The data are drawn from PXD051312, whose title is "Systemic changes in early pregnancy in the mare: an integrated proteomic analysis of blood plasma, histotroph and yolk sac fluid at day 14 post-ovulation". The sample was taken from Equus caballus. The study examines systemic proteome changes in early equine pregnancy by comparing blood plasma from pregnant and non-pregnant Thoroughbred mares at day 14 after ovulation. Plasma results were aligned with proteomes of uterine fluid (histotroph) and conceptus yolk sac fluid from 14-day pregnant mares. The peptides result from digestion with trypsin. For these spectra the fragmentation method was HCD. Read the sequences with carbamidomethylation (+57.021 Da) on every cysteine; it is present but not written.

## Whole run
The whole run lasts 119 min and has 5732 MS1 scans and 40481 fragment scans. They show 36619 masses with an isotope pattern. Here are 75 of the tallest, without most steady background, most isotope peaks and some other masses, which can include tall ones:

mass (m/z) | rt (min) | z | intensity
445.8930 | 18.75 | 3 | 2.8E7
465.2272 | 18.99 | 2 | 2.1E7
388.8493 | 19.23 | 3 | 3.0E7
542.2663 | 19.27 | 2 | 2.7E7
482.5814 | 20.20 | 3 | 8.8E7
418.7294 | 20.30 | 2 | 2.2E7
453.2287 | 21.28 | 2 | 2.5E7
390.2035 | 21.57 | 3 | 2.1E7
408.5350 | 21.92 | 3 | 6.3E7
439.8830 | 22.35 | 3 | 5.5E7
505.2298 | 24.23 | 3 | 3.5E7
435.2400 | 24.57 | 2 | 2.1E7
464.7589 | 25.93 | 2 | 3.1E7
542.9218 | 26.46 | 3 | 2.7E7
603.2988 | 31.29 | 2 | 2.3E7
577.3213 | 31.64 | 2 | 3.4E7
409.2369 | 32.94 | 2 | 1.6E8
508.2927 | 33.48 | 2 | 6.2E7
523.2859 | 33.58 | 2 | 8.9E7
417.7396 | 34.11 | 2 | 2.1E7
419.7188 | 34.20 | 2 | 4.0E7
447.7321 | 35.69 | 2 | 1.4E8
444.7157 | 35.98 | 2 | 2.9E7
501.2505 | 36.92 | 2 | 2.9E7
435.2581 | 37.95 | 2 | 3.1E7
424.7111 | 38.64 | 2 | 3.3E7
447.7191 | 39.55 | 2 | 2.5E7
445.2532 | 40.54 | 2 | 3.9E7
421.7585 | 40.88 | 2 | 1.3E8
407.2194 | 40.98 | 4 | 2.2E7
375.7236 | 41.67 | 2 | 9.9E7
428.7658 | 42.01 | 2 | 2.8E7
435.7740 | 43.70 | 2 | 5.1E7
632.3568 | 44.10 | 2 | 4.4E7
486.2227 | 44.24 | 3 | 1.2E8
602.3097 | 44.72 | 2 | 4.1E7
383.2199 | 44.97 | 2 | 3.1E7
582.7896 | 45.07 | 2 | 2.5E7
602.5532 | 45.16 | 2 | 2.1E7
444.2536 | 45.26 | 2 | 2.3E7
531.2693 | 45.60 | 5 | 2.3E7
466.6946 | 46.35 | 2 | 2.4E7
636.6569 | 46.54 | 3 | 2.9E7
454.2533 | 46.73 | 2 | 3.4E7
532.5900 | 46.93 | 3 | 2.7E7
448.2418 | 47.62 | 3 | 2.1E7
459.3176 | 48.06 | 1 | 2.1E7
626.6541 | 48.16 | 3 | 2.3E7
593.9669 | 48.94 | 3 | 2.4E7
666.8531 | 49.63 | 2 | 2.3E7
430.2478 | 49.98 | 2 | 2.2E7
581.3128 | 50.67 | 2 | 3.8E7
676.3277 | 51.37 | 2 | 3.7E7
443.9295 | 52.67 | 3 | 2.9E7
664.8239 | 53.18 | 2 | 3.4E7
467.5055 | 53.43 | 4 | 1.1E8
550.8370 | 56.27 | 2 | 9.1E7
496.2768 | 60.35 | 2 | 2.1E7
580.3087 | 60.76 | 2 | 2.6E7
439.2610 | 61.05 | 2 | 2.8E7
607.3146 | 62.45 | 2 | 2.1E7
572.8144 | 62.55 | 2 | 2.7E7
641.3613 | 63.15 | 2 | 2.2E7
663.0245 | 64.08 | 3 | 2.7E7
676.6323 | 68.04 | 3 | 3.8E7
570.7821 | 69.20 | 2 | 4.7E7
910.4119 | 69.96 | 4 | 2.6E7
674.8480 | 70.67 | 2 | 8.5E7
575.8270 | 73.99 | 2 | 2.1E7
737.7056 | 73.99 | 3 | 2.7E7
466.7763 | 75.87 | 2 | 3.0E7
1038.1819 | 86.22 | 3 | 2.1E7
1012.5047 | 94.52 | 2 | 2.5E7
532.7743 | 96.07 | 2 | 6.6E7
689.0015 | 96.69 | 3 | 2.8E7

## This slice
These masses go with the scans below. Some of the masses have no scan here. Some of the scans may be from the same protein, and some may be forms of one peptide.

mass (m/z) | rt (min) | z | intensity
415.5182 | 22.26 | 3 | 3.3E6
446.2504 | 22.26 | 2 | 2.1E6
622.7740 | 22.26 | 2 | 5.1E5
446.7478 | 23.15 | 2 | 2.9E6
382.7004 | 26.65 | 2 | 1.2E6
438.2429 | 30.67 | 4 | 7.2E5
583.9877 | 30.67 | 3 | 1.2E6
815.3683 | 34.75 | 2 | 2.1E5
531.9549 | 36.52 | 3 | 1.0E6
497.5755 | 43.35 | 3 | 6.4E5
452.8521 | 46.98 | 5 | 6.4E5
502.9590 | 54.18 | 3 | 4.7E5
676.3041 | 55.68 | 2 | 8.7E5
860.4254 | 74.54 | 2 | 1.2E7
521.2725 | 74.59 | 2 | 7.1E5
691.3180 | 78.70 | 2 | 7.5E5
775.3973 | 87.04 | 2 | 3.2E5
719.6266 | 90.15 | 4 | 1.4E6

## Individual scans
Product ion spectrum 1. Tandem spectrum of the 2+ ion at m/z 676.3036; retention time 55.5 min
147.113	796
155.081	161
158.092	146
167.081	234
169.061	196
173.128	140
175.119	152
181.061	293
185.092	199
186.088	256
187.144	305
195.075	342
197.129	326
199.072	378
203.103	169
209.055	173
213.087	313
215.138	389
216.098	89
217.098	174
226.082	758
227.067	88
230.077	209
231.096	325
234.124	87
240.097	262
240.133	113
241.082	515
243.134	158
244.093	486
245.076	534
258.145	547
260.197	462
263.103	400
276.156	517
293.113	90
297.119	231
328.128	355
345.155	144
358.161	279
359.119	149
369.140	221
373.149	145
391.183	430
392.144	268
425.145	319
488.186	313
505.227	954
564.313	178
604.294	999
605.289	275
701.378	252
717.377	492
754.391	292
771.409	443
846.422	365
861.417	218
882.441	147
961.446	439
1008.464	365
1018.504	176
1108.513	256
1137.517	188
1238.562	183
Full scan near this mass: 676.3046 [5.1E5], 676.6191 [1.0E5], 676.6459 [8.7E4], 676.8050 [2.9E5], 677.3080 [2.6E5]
Peak assignments: 147.113 = y1; 276.156 = y2; 391.183 = y3; 505.227 = y4; 604.294 = y5; 717.377 = y6; 846.422 = y7; 961.446 = y8; 1108.513 = y9; 244.093 = b2; 258.145 = y2-H2O; 226.082 = b2-H2O; 227.067 = b2-NH3; 373.149 = b3-H2O; 216.098 = a2; 358.161 = int DEI; 359.119 = int NDE; 392.144 = int FDE
Peptide matches:
1. ENFDEIVNDEK (confident, 99%)

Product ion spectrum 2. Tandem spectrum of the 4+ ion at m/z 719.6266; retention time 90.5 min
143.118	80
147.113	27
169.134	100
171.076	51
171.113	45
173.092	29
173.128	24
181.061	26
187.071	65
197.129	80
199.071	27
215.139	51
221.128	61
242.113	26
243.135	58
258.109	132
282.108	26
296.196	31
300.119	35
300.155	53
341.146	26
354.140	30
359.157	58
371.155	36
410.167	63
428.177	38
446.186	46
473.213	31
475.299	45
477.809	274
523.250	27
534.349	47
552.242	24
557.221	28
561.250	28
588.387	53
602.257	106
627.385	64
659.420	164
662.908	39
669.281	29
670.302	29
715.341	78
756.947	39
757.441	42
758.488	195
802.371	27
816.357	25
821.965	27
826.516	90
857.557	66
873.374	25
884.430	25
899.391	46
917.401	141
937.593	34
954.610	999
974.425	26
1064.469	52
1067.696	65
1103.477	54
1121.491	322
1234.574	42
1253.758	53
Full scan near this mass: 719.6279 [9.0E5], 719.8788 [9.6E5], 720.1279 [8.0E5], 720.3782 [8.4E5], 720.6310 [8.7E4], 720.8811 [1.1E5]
Peak assignments: 147.113 = y1; 475.299 = y4; 588.387 = y5; 659.420 = y6; 758.488 = y7; 857.557 = y8; 954.610 = y9; 477.809 = y9++; 1067.696 = y10; 534.349 = y10++; 1253.758 = y12; 627.385 = y12++; 662.908 = y13++; 756.947 = y15++; 473.213 = b4; 602.257 = b5; 715.341 = b6; 802.371 = b7; 917.401 = b8; 1064.469 = b9; 1121.491 = b10; 561.250 = b10++; 1234.574 = b11; 899.391 = b8-H2O; 1103.477 = b10-H2O; 552.242 = b10-H2O++; 221.128 = a2; 143.118 = int GL-CO; 169.134 = int PV-CO; 171.113 = int GL; 173.092 = int TA; 187.071 = int GE; 197.129 = int PV; 215.139 = int EL-CO; 243.135 = int EL; 258.109 = int AGE; 296.196 = int PVV; 300.155 = int GLE; 354.140 = int SHE; 359.157 = int TAGE
Peptide matches:
1. TFSHELSDFGLESTAGEIPVVAIRTAK (confident, 99%)

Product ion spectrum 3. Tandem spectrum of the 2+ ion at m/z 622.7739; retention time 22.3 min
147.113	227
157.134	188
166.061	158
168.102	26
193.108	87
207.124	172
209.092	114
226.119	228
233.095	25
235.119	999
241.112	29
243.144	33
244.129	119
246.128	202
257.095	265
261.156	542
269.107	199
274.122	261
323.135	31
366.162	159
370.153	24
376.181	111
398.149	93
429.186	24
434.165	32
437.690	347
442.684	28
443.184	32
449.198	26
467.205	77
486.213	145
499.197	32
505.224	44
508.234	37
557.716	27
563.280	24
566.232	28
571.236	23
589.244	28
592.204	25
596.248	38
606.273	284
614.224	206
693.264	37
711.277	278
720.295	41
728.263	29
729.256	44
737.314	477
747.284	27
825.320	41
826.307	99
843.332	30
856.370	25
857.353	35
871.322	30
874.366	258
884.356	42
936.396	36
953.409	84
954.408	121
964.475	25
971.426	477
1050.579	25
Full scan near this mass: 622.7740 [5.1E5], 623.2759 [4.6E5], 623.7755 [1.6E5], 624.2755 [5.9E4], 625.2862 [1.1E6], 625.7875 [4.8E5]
Peak assignments: 147.113 = y1; 261.156 = y2; 376.181 = y3; 505.224 = y4; 606.273 = y5; 737.314 = y6; 874.366 = y7; 437.690 = y7++; 971.426 = y8; 486.213 = y8++; 566.232 = y9++; 274.122 = b2; 508.234 = b4; 243.144 = y2-H2O; 244.129 = y2-NH3; 589.244 = y5-NH3; 856.370 = y7-H2O; 857.353 = y7-NH3; 953.409 = y8-H2O; 557.716 = y9-NH3++; 246.128 = a2; 207.124 = int PH-CO; 233.095 = int MT; 235.119 = int PH; 241.112 = int HM-CO; 269.107 = int HM; 366.162 = int PHM; 370.153 = int HMT; 467.205 = int PHMT; 499.197 = int HMTE; 596.248 = int PHMTE; 711.277 = int PHMTED
Peptide matches:
1. ICPHMTEDNK (confident, 99%)

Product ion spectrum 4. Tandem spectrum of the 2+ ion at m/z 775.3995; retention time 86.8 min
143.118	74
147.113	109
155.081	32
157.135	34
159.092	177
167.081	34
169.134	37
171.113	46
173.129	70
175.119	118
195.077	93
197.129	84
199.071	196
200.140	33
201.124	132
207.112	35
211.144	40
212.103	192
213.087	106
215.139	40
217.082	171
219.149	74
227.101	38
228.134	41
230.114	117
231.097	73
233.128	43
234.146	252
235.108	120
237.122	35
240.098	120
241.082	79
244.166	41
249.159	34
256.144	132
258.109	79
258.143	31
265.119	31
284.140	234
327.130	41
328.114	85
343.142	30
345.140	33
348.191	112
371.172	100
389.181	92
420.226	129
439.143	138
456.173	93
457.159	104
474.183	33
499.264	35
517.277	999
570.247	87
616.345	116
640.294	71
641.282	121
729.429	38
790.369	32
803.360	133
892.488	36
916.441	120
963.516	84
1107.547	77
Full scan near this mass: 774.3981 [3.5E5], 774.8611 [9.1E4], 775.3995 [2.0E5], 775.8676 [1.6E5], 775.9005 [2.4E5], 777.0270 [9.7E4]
Peak assignments: 147.113 = y1; 234.146 = y2; 420.226 = y3; 517.277 = y4; 616.345 = y5; 729.429 = y6; 892.488 = y7; 258.109 = b2; 345.140 = b3; 474.183 = b4; 499.264 = y4-H2O; 240.098 = b2-H2O; 241.082 = b2-NH3; 327.130 = b3-H2O; 328.114 = b3-NH3; 456.173 = b4-H2O; 457.159 = b4-NH3; 570.247 = b5-NH3; 640.294 = b6-H2O; 641.282 = b6-NH3; 803.360 = b7-H2O; 916.441 = b8-H2O; 230.114 = a2; 169.134 = int VP-CO; 197.129 = int VP; 199.071 = int ES-H2O; 207.112 = int AY-CO; 217.082 = int ES; 235.108 = int AY; 256.144 = int PW-CO; 284.140 = int PW; 348.191 = int IAY; 371.172 = int PWS; 159.092 = immonium W
Peptide matches:
1. QESEIAYLVPWSK (confident, 99%)

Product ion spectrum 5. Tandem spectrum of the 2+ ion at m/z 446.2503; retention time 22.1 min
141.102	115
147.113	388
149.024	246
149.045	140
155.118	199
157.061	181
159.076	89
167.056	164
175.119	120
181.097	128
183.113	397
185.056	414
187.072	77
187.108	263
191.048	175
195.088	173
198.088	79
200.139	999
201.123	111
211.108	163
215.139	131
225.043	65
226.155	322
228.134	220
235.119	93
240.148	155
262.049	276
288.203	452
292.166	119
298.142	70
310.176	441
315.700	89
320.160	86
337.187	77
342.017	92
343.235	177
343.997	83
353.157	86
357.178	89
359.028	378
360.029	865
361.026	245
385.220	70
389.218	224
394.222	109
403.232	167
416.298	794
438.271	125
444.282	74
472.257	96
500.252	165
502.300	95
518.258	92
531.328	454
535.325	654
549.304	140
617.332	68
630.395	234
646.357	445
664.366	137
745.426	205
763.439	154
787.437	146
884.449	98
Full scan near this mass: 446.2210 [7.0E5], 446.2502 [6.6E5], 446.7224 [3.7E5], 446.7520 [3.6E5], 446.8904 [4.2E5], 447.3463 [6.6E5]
Peak assignments: 147.113 = y1; 310.176 = y2; 438.271 = y3; 535.325 = y4; 664.366 = y5; 228.134 = b2; 357.178 = b3; 292.166 = y2-H2O; 646.357 = y5-H2O; 211.108 = b2-NH3; 200.139 = a2; 389.218 = int PKY; 518.258 = int EPKY
Peptide matches:
1. NLEPKYK (confident, 98%)
Likely interfering peptide: KGYVTPVK [z=2] - 343.235 = y3; 444.282 = y4; 549.304 = b5; 745.426 = b7; 763.439 = y7

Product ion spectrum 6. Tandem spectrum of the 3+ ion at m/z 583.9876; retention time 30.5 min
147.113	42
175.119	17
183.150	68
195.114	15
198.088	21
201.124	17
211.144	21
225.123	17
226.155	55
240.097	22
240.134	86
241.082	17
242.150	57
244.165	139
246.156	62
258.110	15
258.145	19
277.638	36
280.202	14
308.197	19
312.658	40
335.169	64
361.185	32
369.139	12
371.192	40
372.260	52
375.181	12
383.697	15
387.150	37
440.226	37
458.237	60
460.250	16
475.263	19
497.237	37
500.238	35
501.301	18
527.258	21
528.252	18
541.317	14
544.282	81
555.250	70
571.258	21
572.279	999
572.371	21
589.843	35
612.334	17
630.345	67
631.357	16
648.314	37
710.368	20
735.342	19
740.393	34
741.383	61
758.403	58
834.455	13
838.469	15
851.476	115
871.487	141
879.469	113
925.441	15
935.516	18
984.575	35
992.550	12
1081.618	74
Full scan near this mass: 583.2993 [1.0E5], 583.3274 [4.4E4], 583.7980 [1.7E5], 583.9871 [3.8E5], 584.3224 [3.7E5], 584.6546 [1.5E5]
Peak assignments: 147.113 = y1; 244.165 = y2; 372.260 = y3; 501.301 = y4; 630.345 = y5; 758.403 = y6; 871.487 = y7; 984.575 = y8; 1081.618 = y9; 541.317 = y9++; 589.843 = y10++; 458.237 = b4; 572.279 = b5; 335.169 = b6++; 383.697 = b7++; 879.469 = b8; 992.550 = b9; 226.155 = y2-H2O; 242.150 = y4-H2O++; 612.334 = y5-H2O; 740.393 = y6-H2O; 741.383 = y6-NH3; 371.192 = y6-NH3++; 440.226 = b4-H2O; 555.250 = b5-NH3; 277.638 = b5-H2O++; 375.181 = b7-NH3++; 544.282 = a5; 851.476 = a8; 183.150 = int PI-CO; 195.114 = int PP; 211.144 = int PI; 240.097 = int QE-H2O; 240.134 = int EK-H2O; 258.110 = int QE; 258.145 = int EK; 308.197 = int PPI; 369.139 = int QEE-H2O; 387.150 = int QEE; 500.238 = int IQEE; 710.368 = int PIIQEE
Peptide matches:
1. REATNPPIIQEEKPK (confident, 99%)

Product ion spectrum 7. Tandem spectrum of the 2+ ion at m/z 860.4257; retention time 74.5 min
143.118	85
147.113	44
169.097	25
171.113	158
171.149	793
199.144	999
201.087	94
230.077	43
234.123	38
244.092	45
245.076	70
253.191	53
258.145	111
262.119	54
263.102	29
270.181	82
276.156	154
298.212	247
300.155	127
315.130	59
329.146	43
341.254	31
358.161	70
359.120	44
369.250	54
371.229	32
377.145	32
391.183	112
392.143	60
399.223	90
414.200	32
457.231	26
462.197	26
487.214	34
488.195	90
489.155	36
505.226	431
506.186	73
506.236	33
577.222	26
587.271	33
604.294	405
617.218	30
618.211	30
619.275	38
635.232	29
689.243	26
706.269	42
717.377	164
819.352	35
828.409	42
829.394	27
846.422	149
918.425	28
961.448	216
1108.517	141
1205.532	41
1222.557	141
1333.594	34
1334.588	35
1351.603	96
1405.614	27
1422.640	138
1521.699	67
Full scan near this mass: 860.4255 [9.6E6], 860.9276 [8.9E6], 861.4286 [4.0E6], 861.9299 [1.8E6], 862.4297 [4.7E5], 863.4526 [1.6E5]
Compared with scan 1, this peptide measures about 368.24 Da heavier. The peaks in common include scan 1's y2, y3, y4, y5, y6, y7, y8 and y9.
Peak assignments: 147.113 = y1; 276.156 = y2; 391.183 = y3; 505.226 = y4; 604.294 = y5; 717.377 = y6; 846.422 = y7; 961.448 = y8; 1108.517 = y9; 1222.557 = y10; 1351.603 = y11; 1422.640 = y12; 1521.699 = y13; 199.144 = b2; 298.212 = b3; 369.250 = b4; 258.145 = y2-H2O; 487.214 = y4-H2O; 488.195 = y4-NH3; 587.271 = y5-NH3; 828.409 = y7-H2O; 829.394 = y7-NH3; 1205.532 = y10-NH3; 1333.594 = y11-H2O; 1405.614 = y12-NH3; 171.149 = a2; 341.254 = a4; 143.118 = int VA-CO; 171.113 = int VA; 201.087 = int AE; 230.077 = int ND; 234.123 = int NF-CO; 244.092 = int EN; 245.076 = int DE; 262.119 = int NF; 263.102 = int FD; 270.181 = int VVA; 300.155 = int VAE; 315.130 = int AEN; 329.146 = int VND; 358.161 = int DEI; 359.120 = int NDE; 377.145 = int NFD; 392.143 = int FDE; 399.223 = int VVAE; 414.200 = int VAEN; 457.231 = int DEIV; 462.197 = int AENF; 506.186 = int ENFD; 1334.588 = y11-H2O M+1
Peptide matches:
1. VVVAENFDEIVNDEK (confident, 99%)

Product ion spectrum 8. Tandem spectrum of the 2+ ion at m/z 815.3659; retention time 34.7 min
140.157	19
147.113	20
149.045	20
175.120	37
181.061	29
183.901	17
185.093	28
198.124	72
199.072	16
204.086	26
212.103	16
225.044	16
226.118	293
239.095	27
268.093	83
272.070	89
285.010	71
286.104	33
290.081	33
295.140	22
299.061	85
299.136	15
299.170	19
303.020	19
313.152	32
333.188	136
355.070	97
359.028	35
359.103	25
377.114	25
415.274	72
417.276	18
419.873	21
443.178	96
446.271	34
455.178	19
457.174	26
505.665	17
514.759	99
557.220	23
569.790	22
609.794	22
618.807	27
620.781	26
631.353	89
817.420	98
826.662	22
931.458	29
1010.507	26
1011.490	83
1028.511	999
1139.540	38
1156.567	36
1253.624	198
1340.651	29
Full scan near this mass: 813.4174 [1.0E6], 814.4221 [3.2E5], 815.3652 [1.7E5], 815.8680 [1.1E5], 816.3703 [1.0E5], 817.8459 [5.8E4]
Peak assignments: 175.120 = y1; 333.188 = y3; 446.271 = y4; 631.353 = y6; 817.420 = y8; 931.458 = y9; 1028.511 = y10; 514.759 = y10++; 1156.567 = y11; 1253.624 = y12; 1340.651 = y13; 290.081 = b2; 377.114 = b3; 1010.507 = y10-H2O; 1011.490 = y10-NH3; 1139.540 = y11-NH3; 618.807 = y12-NH3++; 272.070 = b2-H2O; 359.103 = b3-H2O; 185.093 = int SP; 198.124 = int PQ-CO; 212.103 = int PN; 226.118 = int PQ; 295.140 = int SPQ-H2O; 299.170 = int NAI; 313.152 = int SPQ
Peptide matches:
1. ECSPQPNGENAISAR (confident, 99%)

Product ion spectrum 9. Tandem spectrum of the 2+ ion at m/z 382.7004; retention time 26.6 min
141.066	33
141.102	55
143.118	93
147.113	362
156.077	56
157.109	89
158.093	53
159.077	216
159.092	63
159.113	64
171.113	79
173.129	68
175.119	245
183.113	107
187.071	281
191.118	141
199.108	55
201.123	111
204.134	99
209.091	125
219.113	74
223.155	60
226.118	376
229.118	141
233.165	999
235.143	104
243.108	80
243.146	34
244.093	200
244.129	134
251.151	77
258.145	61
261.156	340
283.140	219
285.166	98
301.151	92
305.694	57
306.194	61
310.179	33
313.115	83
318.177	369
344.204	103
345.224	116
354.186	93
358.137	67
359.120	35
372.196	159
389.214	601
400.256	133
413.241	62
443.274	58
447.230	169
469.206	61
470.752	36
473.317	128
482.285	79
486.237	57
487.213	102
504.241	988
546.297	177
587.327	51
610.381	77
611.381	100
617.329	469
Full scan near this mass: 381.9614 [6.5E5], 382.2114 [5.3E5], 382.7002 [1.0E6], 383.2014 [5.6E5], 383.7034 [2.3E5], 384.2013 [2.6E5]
Peak assignments: 147.113 = y1; 318.177 = y3; 389.214 = y4; 617.329 = y6; 261.156 = b2; 447.230 = b4; 504.241 = b5; 244.129 = y2-NH3; 301.151 = y3-NH3; 487.213 = y5-NH3; 243.146 = b2-H2O; 486.237 = b5-H2O; 233.165 = a2; 159.077 = int DA-CO; 187.071 = int DA; 201.123 = int LD-CO; 229.118 = int LD; 243.108 = int AGN; 244.093 = int DAG; 358.137 = int DAGN
Peptide matches:
1. FLDAGNK (confident, 99%)

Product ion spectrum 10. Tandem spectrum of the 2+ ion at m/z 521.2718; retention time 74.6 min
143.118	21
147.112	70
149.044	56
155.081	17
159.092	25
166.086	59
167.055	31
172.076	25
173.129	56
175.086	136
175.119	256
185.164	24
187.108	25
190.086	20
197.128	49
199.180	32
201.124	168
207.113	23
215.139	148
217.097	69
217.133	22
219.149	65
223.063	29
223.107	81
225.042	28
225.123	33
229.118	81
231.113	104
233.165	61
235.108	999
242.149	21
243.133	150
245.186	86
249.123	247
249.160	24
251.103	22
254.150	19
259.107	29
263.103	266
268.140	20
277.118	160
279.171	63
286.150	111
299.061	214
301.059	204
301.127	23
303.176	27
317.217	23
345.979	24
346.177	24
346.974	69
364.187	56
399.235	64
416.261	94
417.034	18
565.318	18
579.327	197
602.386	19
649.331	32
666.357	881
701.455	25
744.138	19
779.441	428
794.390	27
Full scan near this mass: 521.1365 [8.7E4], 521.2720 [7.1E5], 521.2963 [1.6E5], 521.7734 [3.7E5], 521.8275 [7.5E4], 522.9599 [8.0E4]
Peak assignments: 175.119 = y1; 303.176 = y2; 416.261 = y3; 579.327 = y4; 666.357 = y5; 779.441 = y6; 263.103 = b2; 286.150 = y2-NH3; 399.235 = y3-NH3; 649.331 = y5-NH3; 235.108 = a2; 173.129 = int IS-CO; 201.124 = int IS; 223.107 = int SY-CO; 242.149 = int LQ; 251.103 = int SY; 346.177 = int ISY-H2O; 364.187 = int ISY
Peptide matches:
1. DFISYLQR (confident, 99%)

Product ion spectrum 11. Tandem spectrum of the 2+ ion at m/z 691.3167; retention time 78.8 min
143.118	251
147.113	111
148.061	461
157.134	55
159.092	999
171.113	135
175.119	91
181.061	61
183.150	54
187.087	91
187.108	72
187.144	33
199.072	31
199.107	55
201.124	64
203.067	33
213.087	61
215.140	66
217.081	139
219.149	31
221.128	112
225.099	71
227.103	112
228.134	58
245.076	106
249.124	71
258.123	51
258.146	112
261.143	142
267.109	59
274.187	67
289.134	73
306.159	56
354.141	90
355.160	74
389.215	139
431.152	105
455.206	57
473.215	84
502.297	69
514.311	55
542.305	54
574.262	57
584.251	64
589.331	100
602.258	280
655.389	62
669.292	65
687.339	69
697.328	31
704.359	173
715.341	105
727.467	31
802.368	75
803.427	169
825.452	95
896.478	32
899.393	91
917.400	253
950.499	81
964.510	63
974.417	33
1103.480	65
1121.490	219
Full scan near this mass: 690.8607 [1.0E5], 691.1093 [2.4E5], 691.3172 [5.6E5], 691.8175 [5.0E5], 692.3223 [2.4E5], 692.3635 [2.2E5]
Against scan 2, this peptide measures about 1493.86 Da lighter. The peaks in common include that scan's b4, b5, b6, b7, b8 and b10.
Peak assignments: 148.061 = y1; 261.143 = y2; 249.124 = b2; 473.215 = b4; 602.258 = b5; 715.341 = b6; 802.368 = b7; 917.400 = b8; 1121.490 = b10; 455.206 = b4-H2O; 584.251 = b5-H2O; 697.328 = b6-H2O; 899.393 = b8-H2O; 1103.480 = b10-H2O; 221.128 = a2; 574.262 = a5; 354.141 = int SHE
Peptide matches:
1. TFSHELSDFGLE (confident, 99%)

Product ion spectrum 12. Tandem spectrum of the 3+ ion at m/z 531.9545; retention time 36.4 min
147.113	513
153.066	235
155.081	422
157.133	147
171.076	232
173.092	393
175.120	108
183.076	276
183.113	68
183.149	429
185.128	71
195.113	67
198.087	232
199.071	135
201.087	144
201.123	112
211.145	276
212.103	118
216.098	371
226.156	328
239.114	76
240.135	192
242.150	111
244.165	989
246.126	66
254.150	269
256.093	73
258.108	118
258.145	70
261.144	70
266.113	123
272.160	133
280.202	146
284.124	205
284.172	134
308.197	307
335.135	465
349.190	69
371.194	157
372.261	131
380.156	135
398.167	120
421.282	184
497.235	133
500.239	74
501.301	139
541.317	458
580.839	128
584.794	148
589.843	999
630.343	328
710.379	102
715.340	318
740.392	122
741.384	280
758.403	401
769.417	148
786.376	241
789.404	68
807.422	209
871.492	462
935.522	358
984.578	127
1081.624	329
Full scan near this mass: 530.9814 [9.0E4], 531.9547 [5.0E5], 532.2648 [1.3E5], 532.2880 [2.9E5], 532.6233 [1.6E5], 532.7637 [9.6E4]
Relative to scan 6, this peptide measures about 156.10 Da lighter. The peaks in common include that scan's y4, y5, y6, y7, y8, y9, y9++ and y10++.
Peak assignments: 147.113 = y1; 244.165 = y2; 372.261 = y3; 501.301 = y4; 630.343 = y5; 758.403 = y6; 871.492 = y7; 984.578 = y8; 1081.624 = y9; 541.317 = y9++; 589.843 = y10++; 201.087 = b2; 226.156 = y2-H2O; 242.150 = y4-H2O++; 740.392 = y6-H2O; 741.384 = y6-NH3; 371.194 = y6-NH3++; 580.839 = y10-H2O++; 183.076 = b2-H2O; 284.124 = b3-H2O; 398.167 = b4-H2O; 173.092 = a2; 183.149 = int PI-CO; 195.113 = int PP; 198.087 = int TN-H2O; 211.145 = int PI; 212.103 = int NP; 216.098 = int TN; 240.135 = int EK-H2O; 258.108 = int QE; 258.145 = int EK; 308.197 = int PPI; 421.282 = int PPII; 500.239 = int IQEE
Peptide matches:
1. EATNPPIIQEEKPK (confident, 99%)

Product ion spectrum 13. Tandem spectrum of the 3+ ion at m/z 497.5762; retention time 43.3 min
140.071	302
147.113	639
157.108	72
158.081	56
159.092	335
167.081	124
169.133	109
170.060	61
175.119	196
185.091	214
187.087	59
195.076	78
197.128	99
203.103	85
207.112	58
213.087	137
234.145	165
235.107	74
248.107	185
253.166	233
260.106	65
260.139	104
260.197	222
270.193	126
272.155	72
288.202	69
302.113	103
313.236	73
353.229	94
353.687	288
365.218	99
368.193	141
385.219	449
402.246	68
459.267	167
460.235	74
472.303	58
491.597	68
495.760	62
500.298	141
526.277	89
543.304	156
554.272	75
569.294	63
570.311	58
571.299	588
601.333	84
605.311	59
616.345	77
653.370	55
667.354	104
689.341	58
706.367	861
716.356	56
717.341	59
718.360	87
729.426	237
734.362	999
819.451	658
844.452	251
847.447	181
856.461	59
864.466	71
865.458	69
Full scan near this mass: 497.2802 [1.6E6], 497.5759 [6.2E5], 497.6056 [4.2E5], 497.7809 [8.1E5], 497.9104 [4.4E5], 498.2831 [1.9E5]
Peak assignments: 147.113 = y1; 234.145 = y2; 616.345 = y5; 729.426 = y6; 365.218 = y6++; 844.452 = y7; 213.087 = b2-H2O; 203.103 = a2; 159.092 = immonium W
Peptide matches:
1. ETETWDIRPESK (confident, 99%)

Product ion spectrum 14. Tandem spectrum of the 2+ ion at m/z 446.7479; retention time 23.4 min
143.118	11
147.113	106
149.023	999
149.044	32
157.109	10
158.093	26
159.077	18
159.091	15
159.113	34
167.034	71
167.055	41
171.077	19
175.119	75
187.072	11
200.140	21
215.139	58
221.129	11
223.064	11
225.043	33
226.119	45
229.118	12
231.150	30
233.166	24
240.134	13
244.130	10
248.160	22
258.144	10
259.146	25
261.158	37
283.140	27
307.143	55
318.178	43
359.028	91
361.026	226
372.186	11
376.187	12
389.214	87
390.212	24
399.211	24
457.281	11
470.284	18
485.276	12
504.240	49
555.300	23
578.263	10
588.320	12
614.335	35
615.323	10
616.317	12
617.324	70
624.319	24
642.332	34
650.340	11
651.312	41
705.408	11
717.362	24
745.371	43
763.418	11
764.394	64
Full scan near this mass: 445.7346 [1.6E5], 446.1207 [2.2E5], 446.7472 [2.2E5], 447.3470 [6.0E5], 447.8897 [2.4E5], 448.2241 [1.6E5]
Relative to scan 9, this peptide measures about 128.10 Da heavier. Shared peaks include scan 9's y1, y3, y4 and y6.
Peak assignments: 147.113 = y1; 261.158 = y2; 318.178 = y3; 389.214 = y4; 504.240 = y5; 617.324 = y6; 764.394 = y7; 244.130 = y2-NH3; 372.186 = y4-NH3; 259.146 = b2-NH3; 614.335 = b6-H2O
Peptide matches:
1. KFLDAGNK (confident, 99%)

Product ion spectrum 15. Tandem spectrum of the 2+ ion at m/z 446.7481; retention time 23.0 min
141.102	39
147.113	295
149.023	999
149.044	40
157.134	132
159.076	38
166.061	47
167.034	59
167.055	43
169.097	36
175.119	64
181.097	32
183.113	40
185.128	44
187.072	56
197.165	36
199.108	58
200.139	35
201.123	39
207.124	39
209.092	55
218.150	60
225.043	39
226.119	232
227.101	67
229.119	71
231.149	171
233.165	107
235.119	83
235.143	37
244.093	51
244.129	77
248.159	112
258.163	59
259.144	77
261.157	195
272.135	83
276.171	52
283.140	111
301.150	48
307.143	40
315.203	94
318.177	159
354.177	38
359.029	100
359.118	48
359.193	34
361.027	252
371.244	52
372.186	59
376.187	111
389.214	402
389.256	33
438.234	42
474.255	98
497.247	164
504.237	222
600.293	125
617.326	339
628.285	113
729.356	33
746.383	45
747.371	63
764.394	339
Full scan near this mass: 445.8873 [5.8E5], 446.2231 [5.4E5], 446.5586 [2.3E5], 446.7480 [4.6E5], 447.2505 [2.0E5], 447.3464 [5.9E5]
Same precursor as scan 14 and at about the same time. Recurring here: that scan's y1, y2, y3, y4, y5, y6 and y7.
Peak assignments: 147.113 = y1; 261.157 = y2; 318.177 = y3; 389.214 = y4; 504.237 = y5; 617.326 = y6; 764.394 = y7; 276.171 = b2; 389.256 = b3; 746.383 = b7; 244.129 = y2-NH3; 301.150 = y3-NH3; 372.186 = y4-NH3; 600.293 = y6-NH3; 747.371 = y7-NH3; 258.163 = b2-H2O; 259.144 = b2-NH3; 371.244 = b3-H2O; 729.356 = b7-NH3; 438.234 = p-NH3++; 244.093 = int DAG; 376.187 = int FLD
Peptide matches:
1. KFLDAGNK (confident, 99%)

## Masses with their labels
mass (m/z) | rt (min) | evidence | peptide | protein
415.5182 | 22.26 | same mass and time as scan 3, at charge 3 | ICPHMTEDNK | PDIA3
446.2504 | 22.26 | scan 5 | NLEPKYK | PDIA3
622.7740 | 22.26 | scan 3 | ICPHMTEDNK | PDIA3
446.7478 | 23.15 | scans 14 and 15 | KFLDAGNK | PDIA3
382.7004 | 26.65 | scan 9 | FLDAGNK | PDIA3
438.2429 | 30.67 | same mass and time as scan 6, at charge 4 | REATNPPIIQEEKPK | PDIA3
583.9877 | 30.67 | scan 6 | REATNPPIIQEEKPK | PDIA3
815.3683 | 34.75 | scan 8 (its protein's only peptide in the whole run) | ECSPQPNGENAISAR | PLBD2 (rests on one peptide)
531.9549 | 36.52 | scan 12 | EATNPPIIQEEKPK | PDIA3
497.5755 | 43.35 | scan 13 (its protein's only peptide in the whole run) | ETETWDIRPESK | DNPEP (rests on one peptide)
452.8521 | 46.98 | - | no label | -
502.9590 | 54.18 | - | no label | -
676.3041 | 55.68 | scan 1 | ENFDEIVNDEK | PDIA3
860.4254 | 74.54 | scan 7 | VVVAENFDEIVNDEK | PDIA3
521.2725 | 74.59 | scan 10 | DFISYLQR | PDIA3
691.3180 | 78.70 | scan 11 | TFSHELSDFGLE | PDIA3
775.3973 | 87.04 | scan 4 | QESEIAYLVPWSK | NIPSNAP3B
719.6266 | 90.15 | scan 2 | TFSHELSDFGLESTAGEIPVVAIRTAK | PDIA3

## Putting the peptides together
- Scans 1, 2, 3, 5, 6, 7, 9, 10, 11, 12, 14 and 15: 11 peptides of Protein disulfide-isomerase (PDIA3, A0A9L0SBW6). These scans cover residues 243-252, 289-296, 306-332, 387-401, 418-424 and 482-503 of its 512 residues.